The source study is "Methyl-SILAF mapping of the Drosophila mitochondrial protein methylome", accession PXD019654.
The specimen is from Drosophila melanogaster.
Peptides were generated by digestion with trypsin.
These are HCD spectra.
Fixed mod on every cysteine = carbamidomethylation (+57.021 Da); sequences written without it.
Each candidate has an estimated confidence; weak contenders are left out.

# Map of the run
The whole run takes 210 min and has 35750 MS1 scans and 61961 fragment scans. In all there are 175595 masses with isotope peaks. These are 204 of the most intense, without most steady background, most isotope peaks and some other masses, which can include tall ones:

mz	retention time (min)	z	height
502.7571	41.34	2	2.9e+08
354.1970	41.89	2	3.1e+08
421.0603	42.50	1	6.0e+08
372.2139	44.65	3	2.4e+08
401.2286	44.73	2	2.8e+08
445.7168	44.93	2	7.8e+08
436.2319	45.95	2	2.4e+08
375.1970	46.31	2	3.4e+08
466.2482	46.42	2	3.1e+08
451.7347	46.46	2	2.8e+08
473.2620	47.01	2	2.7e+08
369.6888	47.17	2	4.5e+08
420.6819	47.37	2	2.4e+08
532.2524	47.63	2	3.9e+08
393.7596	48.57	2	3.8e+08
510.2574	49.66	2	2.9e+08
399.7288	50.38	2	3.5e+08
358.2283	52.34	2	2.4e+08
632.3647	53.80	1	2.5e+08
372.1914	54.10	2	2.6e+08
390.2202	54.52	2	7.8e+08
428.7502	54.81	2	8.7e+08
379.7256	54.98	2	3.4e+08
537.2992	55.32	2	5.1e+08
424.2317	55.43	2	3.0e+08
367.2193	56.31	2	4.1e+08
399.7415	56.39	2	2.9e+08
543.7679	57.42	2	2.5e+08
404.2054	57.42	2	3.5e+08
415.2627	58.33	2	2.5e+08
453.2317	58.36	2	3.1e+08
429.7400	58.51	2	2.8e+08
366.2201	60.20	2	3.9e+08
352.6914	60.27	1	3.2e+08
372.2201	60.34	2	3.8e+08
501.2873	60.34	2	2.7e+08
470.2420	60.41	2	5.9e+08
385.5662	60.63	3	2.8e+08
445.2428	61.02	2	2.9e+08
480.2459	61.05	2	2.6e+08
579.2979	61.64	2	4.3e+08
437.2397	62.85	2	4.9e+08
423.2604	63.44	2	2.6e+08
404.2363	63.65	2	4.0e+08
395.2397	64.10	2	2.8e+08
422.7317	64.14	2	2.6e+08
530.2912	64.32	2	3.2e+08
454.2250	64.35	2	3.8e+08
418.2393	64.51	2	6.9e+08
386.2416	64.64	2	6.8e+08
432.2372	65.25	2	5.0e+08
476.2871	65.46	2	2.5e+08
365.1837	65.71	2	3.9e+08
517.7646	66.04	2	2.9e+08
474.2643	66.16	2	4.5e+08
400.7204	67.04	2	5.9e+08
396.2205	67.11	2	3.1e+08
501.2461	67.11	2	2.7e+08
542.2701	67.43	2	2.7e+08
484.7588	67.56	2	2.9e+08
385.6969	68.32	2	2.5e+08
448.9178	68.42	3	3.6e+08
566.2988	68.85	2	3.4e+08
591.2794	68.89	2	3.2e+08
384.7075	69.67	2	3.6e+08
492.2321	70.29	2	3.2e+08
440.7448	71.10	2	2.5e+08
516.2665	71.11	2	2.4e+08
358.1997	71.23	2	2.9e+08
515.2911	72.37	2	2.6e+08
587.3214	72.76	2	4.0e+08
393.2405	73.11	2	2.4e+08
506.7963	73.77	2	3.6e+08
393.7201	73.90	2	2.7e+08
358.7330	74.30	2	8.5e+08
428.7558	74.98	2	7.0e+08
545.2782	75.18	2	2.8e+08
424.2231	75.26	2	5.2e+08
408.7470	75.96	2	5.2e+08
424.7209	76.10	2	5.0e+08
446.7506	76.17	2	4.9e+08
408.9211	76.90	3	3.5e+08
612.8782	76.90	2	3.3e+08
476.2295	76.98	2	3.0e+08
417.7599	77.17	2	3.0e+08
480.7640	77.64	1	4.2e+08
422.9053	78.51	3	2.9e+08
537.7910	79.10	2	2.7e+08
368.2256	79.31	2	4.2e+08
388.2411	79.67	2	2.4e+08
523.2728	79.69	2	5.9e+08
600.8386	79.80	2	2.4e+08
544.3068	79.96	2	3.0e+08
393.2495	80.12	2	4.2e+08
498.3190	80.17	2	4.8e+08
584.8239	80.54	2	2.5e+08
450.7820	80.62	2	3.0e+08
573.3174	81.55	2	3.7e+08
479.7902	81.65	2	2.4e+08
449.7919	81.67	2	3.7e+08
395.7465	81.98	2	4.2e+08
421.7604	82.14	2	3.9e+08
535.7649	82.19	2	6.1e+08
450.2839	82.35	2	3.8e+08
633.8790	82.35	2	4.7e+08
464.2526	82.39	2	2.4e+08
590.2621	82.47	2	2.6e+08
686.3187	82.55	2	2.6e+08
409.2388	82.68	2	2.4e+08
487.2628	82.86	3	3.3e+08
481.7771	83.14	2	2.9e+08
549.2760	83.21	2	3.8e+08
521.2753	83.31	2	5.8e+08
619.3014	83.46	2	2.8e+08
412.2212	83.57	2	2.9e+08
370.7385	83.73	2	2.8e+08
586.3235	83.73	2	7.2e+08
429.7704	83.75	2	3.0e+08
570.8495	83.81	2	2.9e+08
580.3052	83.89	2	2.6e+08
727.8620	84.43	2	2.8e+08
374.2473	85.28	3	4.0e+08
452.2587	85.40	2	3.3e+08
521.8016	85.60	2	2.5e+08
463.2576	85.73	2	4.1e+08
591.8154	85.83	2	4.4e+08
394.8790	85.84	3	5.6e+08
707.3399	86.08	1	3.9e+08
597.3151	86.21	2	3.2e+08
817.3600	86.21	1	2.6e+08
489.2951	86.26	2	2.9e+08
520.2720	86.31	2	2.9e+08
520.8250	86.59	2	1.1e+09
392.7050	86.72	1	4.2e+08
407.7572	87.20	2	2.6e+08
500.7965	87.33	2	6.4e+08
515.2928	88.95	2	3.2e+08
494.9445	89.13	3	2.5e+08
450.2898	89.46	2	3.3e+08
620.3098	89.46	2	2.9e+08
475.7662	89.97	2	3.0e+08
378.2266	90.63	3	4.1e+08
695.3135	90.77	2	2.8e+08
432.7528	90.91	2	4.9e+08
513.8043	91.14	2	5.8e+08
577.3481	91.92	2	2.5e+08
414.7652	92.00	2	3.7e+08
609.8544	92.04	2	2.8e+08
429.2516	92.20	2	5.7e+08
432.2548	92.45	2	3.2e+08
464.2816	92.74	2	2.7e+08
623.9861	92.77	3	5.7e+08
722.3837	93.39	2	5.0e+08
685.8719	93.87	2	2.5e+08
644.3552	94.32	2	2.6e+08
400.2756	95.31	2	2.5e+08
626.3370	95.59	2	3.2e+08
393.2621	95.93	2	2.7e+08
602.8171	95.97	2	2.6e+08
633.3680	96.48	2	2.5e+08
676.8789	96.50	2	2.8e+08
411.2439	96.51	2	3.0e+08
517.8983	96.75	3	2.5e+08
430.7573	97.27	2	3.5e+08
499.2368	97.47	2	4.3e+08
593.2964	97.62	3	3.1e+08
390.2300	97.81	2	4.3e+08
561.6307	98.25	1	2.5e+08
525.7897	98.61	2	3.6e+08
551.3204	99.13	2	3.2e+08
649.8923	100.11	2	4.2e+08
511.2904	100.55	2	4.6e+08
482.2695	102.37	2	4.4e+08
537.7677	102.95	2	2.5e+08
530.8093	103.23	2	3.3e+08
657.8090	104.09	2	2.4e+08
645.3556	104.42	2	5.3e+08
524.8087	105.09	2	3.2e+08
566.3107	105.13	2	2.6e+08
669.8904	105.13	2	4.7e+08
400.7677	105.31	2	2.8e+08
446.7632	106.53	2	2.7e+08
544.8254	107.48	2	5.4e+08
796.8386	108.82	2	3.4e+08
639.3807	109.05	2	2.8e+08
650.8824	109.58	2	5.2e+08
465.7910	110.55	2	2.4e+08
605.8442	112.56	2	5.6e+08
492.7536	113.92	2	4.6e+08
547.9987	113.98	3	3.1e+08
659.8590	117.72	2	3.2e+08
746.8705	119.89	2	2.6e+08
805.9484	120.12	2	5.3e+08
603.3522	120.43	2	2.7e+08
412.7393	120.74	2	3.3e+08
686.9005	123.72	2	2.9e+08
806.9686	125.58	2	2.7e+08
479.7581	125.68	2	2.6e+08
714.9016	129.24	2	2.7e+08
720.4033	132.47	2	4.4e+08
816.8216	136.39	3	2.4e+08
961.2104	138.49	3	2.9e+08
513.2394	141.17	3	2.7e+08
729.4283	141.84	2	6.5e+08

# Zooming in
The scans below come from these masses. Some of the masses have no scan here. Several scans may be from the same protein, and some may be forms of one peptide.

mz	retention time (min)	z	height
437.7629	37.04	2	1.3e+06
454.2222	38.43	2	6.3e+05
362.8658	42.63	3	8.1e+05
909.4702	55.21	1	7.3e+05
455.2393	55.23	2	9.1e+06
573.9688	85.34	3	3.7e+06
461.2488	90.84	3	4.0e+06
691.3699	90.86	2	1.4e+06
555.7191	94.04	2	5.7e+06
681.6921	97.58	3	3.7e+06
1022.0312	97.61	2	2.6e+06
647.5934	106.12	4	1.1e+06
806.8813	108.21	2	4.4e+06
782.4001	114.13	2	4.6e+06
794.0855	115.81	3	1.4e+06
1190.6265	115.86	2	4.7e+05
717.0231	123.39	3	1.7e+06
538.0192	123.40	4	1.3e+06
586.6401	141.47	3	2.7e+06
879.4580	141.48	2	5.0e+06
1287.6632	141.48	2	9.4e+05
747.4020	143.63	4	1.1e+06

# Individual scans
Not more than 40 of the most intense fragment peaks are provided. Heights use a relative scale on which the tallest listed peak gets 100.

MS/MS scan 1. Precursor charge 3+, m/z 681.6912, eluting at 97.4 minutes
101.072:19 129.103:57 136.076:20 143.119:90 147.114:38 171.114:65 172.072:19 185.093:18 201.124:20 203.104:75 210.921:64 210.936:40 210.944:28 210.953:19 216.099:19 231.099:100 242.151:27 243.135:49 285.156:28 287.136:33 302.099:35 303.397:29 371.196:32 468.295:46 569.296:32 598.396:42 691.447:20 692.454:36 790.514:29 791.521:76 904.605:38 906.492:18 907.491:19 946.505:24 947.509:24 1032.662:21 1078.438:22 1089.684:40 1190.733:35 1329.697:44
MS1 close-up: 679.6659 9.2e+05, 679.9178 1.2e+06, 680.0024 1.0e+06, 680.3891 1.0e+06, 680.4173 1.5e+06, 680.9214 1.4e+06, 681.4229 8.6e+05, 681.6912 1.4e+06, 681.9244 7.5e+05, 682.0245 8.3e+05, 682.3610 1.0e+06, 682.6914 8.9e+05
Proposed peptide: TELQEIPEHLRQPPEQV
How sure: low, 60%
Competing matches: something unlisted - low, 40%
Labelled peaks: 101.072 imm(Q), 203.104 a2, 231.099 b2, 569.296 y5, 1329.697 y11

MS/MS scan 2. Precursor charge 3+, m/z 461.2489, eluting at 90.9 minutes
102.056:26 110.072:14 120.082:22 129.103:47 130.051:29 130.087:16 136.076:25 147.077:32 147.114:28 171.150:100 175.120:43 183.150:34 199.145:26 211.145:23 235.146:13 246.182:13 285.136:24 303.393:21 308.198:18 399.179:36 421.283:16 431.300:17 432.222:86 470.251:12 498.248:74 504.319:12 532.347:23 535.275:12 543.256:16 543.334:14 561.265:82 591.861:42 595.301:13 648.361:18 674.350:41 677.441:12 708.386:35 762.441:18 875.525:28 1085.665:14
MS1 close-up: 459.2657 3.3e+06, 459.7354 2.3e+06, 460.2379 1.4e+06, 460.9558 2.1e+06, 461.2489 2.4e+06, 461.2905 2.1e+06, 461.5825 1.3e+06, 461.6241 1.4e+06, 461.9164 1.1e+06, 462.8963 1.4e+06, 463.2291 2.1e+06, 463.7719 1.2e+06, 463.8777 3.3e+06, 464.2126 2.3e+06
Proposed peptide: FHNVPLLEGAER
How sure: very high, 99%
Labelled peaks: 102.056 imm(E), 110.072 imm(H), 120.082 imm(F), 175.120 y1, 183.150 int. PL-CO, 211.145 int. PL, 285.136 b2, 399.179 b3, 432.222 y4, 470.251 a4, 498.248 b4, 543.256 y5-H2O, 561.265 y5, 595.301 b5, 674.350 y6, 708.386 b6
Probable second peptide in the scan: VVPPILTETGKVK, 3+, precursor 460.96. Ions: 147.114 y1, 199.145 b2, 246.182 y2, 431.300 y4, 532.347 y5, 762.441 y7, 875.525 y8, 1085.665 y10

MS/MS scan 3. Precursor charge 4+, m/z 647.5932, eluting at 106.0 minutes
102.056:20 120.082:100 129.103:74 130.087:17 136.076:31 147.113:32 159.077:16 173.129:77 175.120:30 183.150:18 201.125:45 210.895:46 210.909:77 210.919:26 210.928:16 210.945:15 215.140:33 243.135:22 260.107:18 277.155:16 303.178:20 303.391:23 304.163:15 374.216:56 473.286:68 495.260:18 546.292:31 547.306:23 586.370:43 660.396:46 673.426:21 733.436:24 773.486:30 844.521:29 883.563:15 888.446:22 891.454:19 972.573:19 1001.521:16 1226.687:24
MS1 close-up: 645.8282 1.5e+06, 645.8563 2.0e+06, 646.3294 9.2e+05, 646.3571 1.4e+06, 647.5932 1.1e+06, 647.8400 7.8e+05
Proposed peptide: VCGSSDKEVVNGKPAPDIFLVAAGR selected as M+1
How sure: moderate, 80%
Competing matches: VCGSSDKEVVN(+0.98)GKPAPDIFLVAAGR - very low, 5%
Labelled peaks for the first candidate: 102.056 imm(E), 120.082 imm(F), 175.120 y1, 260.107 b2, 303.178 y3, 374.216 y4, 473.286 y5, 586.370 y6, 733.436 y7, 1226.687 y12

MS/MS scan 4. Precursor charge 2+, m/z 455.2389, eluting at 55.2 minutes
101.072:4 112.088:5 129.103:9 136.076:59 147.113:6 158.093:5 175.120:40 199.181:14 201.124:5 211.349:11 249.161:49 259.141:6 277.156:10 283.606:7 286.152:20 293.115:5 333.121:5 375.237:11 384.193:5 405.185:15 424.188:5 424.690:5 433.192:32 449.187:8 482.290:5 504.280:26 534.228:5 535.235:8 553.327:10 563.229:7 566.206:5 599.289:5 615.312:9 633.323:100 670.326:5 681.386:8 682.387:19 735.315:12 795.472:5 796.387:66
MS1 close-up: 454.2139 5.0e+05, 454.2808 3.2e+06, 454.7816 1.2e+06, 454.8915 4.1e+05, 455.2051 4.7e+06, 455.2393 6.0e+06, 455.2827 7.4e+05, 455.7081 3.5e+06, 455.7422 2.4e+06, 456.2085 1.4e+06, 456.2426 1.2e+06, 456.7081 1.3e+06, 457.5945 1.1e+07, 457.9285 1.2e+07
Proposed peptide: IYEEVTR
How sure: very high, 98%
Labelled peaks: 112.088 imm(R-NH3), 136.076 imm(Y), 158.093 y1-NH3, 175.120 y1, 201.124 int. VT, 249.161 a2, 277.156 b2, 293.115 int. YE, 375.237 y3, 504.280 y4, 615.312 y5-H2O, 633.323 y5, 796.387 y6

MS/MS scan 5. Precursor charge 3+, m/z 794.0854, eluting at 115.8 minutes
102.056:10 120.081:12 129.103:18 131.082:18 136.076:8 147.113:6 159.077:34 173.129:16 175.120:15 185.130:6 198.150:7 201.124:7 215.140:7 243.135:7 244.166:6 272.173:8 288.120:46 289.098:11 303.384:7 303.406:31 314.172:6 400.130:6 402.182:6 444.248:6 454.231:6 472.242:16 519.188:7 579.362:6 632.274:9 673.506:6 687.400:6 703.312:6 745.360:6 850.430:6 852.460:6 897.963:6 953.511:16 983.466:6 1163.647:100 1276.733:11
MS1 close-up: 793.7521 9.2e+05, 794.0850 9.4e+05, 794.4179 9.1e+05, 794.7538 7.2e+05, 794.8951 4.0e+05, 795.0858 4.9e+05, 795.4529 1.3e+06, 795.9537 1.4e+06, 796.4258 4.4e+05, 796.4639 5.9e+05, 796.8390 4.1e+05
Proposed peptide: SAEIAITECQLPITTGDYLKR selected as M+1
How sure: very high, 99%
Labelled peaks: 102.056 imm(E), 131.082 a2, 136.076 imm(Y), 159.077 b2, 175.120 y1, 185.130 int. IA, 215.140 int. IT, 243.135 int. EI, 288.120 b3, 289.098 int. CQ, 314.172 int. AEI, 402.182 int. CQL, 444.248 a5, 454.231 b5-H2O, 472.242 b5, 519.188 int. TECQ, 579.362 y4, 852.460 y7, 897.963 y15++, 953.511 y8, 1163.647 y10, 1276.733 y11

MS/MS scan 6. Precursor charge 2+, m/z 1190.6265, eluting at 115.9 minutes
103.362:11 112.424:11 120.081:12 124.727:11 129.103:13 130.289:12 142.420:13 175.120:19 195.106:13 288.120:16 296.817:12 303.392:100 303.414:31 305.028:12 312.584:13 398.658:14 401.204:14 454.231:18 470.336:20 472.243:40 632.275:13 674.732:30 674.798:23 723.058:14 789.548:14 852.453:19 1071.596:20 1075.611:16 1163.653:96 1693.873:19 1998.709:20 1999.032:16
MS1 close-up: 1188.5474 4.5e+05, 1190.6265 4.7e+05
Proposed peptide: SAEIAITECQLPITTGDYLKR selected as M+1
How sure: high, 90%
Labelled peaks: 175.120 y1, 288.120 b3, 401.204 b4, 454.231 b5-H2O, 472.243 b5, 852.453 y7, 1163.653 y10, 1693.873 y14

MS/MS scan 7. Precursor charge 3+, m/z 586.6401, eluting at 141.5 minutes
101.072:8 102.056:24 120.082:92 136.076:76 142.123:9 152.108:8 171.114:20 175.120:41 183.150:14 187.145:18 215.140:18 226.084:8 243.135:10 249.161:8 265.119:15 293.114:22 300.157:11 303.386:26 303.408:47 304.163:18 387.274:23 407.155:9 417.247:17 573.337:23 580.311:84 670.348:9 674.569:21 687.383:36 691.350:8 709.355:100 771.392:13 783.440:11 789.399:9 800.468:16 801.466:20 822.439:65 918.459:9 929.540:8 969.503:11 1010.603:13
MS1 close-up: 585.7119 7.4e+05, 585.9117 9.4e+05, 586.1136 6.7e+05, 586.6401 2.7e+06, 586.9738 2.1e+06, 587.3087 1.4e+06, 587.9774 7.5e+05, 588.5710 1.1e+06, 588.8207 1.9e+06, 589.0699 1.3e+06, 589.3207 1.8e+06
Proposed peptide: LTGSTLDTFLEYIER
How sure: very high, 99%
Labelled peaks: 102.056 imm(E), 120.082 imm(F), 136.076 imm(Y), 175.120 y1, 187.145 a2, 215.140 b2, 243.135 int. LE, 265.119 int. EY-CO, 293.114 int. EY, 304.163 y2, 417.247 y3, 580.311 y4, 670.348 b7-H2O, 691.350 y5-H2O, 709.355 y5, 771.392 b8-H2O, 789.399 b8, 822.439 y6, 918.459 b9-H2O, 969.503 y7

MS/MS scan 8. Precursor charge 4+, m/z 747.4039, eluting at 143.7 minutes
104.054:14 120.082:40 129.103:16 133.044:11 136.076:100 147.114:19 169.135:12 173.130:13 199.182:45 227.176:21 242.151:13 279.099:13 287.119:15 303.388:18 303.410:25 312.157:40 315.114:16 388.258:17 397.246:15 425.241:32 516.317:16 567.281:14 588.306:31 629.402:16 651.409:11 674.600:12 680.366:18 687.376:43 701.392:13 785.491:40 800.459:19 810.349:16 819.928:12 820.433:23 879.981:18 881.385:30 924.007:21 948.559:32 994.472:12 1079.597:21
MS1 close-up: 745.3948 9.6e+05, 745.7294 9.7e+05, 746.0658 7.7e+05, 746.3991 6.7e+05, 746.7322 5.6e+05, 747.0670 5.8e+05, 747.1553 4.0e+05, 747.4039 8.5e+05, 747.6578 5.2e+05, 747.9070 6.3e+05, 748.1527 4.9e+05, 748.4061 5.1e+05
Proposed peptide: none found

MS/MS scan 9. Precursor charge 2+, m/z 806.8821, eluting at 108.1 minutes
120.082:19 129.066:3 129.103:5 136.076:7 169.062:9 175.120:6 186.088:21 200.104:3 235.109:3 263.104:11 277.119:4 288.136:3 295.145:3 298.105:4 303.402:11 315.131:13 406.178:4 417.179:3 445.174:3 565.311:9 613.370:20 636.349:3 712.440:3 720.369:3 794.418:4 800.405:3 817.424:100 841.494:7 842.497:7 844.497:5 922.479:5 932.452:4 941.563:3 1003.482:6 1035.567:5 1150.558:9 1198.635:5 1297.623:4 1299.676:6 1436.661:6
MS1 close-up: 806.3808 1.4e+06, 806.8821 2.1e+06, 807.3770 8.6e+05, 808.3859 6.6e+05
Proposed peptide: unassigned

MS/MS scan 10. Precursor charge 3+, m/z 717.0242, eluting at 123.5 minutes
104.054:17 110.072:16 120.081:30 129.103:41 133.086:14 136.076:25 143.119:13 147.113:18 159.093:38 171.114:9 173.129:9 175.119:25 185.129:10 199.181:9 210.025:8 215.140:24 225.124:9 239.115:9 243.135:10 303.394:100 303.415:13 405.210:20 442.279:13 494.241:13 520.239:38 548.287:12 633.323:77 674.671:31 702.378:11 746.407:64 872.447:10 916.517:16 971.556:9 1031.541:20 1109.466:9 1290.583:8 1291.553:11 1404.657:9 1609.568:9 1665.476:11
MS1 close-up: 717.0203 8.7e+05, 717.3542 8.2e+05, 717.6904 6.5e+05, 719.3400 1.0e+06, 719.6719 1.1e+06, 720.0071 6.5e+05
Proposed peptide: KVTHCVFDMDGLLLDTER
How sure: very high, 99%
Labelled peaks: 104.054 imm(M), 110.072 imm(H), 120.081 imm(F), 143.119 int. GL-CO, 171.114 int. GL, 175.119 y1, 239.115 int. TH, 405.210 y3, 494.241 b8++, 520.239 y4, 633.323 y5, 746.407 y6, 872.447 b7, 916.517 y8, 1031.541 y9

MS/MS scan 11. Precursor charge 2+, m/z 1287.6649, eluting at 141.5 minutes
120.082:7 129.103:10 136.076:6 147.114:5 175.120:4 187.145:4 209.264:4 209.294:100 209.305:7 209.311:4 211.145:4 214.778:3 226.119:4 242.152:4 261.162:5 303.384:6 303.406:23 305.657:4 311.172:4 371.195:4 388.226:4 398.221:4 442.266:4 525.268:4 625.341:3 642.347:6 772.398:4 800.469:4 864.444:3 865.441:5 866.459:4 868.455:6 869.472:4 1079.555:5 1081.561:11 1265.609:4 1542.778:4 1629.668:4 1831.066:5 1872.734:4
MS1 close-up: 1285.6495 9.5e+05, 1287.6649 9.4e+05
Proposed peptide: none found

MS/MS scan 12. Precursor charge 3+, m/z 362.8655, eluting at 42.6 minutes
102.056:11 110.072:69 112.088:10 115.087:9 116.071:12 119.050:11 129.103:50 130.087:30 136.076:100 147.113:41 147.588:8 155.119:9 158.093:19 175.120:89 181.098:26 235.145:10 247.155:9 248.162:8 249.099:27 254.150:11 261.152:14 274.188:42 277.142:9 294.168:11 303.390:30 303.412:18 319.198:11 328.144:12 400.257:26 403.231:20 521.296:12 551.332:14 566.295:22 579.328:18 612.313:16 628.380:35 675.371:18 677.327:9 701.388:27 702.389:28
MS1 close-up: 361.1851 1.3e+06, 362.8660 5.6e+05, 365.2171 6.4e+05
Proposed peptide: HRVQYEVR
How sure: very high, 99%
Labelled peaks: 102.056 imm(E), 110.072 imm(H), 112.088 imm(R-NH3), 136.076 imm(Y), 147.588 b2++, 158.093 y1-NH3, 175.120 y1, 261.152 b4++, 274.188 y2, 277.142 b2-NH3, 294.168 b2, 403.231 y3, 521.296 b4, 566.295 y4, 677.327 y5-NH3

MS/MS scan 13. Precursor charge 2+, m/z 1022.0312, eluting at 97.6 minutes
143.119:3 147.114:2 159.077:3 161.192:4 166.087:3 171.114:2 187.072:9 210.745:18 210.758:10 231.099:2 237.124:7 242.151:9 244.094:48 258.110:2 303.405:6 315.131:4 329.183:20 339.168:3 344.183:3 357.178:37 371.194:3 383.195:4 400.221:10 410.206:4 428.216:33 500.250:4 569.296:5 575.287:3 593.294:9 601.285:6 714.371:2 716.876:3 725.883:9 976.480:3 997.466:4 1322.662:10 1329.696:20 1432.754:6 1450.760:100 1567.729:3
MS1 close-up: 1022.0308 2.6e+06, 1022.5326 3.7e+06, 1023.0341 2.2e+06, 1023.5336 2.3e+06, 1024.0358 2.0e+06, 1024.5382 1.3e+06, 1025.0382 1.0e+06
Proposed peptide: TELQEIPEHLRQPPEQV
How sure: high, 90%
Labelled peaks: 231.099 b2, 344.183 b3, 357.178 y3-H2O, 569.296 y5, 601.285 b5, 714.371 b6, 1329.696 y11

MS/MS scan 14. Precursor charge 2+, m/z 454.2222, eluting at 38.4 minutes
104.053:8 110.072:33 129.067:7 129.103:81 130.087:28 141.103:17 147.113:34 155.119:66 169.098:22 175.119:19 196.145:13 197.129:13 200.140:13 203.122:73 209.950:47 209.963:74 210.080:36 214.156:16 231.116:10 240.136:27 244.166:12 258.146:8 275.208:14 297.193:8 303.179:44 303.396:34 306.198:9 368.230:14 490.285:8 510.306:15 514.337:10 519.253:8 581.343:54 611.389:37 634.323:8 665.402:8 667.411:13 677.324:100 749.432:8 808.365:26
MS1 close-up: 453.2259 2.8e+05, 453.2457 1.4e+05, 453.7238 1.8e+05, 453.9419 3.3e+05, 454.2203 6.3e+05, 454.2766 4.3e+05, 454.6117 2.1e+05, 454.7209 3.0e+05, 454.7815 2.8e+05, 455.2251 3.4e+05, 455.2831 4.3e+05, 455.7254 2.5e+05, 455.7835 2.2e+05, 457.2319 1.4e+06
Proposed peptide: VMGTTDQR
How sure: very high, 99%
Labelled peaks: 104.053 imm(M), 175.119 y1, 203.122 a2, 231.116 b2, 303.179 y2, 519.253 y4, 677.324 y6, 808.365 y7

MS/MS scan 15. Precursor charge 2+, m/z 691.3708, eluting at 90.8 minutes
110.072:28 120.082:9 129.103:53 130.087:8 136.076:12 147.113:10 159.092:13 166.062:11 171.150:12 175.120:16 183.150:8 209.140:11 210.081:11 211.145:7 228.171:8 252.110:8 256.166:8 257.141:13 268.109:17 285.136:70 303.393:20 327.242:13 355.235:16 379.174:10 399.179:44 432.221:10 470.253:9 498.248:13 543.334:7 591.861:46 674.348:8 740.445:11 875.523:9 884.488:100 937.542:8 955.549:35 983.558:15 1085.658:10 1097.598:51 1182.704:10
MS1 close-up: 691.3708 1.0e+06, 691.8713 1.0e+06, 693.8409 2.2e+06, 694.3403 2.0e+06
The same neutral mass as scan 2, at another charge and at about the same time. The peaks in common include that scan's b2, b3, b4, y1, y4 and y6.
Proposed peptide: FHNVPLLEGAER
How sure: very high, 99%
Labelled peaks: 110.072 imm(H), 120.082 imm(F), 175.120 y1, 183.150 int. PL-CO, 211.145 int. PL, 252.110 int. HN, 257.141 a2, 285.136 b2, 399.179 b3, 432.221 y4, 470.253 a4, 498.248 b4, 674.348 y6, 884.488 y8, 983.558 y9, 1097.598 y10

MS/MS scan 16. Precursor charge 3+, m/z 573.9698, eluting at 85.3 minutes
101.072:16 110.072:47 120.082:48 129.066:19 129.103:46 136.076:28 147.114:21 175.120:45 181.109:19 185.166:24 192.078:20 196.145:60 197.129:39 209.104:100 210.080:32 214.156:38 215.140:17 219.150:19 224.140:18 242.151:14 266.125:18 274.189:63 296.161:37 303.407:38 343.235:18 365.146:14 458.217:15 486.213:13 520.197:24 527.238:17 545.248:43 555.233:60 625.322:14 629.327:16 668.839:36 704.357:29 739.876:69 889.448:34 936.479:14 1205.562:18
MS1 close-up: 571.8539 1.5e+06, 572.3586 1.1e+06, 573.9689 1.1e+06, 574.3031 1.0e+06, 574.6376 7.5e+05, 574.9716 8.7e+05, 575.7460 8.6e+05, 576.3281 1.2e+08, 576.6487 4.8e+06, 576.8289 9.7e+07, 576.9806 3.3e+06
Proposed peptide: QIAASFGRPYPEEVR
How sure: very high, 99%
Labelled peaks: 101.072 a1, 120.082 imm(F), 136.076 imm(Y), 175.120 y1, 214.156 a2, 224.140 b2-H2O, 242.151 b2, 274.189 y2, 296.161 b3-NH3, 625.322 y10++, 629.327 y5, 668.839 y11++, 704.357 y12++, 739.876 y13++, 889.448 y7

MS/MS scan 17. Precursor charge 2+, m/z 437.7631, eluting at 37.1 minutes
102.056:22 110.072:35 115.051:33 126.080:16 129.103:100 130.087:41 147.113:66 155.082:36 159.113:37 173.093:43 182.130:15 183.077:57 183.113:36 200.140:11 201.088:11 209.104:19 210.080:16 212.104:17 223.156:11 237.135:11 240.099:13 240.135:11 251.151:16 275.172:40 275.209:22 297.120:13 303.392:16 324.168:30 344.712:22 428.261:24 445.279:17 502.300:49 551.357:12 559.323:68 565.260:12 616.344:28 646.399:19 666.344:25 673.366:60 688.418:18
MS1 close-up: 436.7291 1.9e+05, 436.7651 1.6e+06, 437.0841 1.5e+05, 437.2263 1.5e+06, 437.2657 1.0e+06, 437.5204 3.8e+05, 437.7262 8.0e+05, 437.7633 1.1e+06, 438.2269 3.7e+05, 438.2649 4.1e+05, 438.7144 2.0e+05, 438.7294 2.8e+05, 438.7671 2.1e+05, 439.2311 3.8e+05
Proposed peptide: SVHIYKK
How sure: low, 50%
Competing matches: something unlisted - low, 50%
Labelled peaks: 110.072 imm(H), 129.103 y1-H2O, 130.087 y1-NH3, 147.113 y1, 159.113 a2, 275.209 y2, 324.168 b3, 344.712 y5++, 551.357 y4, 688.418 y5

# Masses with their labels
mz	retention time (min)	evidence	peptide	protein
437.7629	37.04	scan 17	SVHIYKK (uncertain)	mRpS10, if the peptide is right
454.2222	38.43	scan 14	VMGTTDQR	Gs1l
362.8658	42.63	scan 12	HRVQYEVR	mRpS10
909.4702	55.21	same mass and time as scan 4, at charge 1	IYEEVTR	Gs1l
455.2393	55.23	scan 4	IYEEVTR	Gs1l
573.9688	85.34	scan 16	QIAASFGRPYPEEVR	Gs1l
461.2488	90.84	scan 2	FHNVPLLEGAER	Gs1l
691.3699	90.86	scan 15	FHNVPLLEGAER	Gs1l
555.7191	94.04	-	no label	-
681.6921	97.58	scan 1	TELQEIPEHLRQPPEQV (uncertain)	mRpS10, if the peptide is right
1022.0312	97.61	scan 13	TELQEIPEHLRQPPEQV	mRpS10
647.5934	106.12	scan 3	VCGSSDKEVVNGKPAPDIFLVAAGR selected as M+1 (uncertain)	Gs1l
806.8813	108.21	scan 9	no label	-
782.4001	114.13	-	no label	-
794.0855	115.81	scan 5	SAEIAITECQLPITTGDYLKR selected as M+1	Gs1l
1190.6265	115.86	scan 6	SAEIAITECQLPITTGDYLKR selected as M+1	Gs1l
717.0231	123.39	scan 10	KVTHCVFDMDGLLLDTER	Gs1l
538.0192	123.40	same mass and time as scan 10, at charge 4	KVTHCVFDMDGLLLDTER	Gs1l
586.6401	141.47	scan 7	LTGSTLDTFLEYIER	mRpS10
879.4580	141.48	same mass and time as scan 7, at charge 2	LTGSTLDTFLEYIER	mRpS10
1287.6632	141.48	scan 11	no label	-
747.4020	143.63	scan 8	no label	-

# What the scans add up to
- Scans 2, 3, 4, 5, 6, 10, 14, 15 and 16: 7 peptides of pseudouridine 5'-phosphatase (Gs1l, E2QCN9). These scans cover residues 8-47, 50-78, 87-98 and 139-163 of its 231 residues.
- Scans 7, 12 and 13: 3 peptides of Small ribosomal subunit protein uS10m (mRpS10, Q9VFB2). These scans cover residues 112-119, 130-144 and 157-173 of its 173 residues. Scans 1 and 17 may belong here too.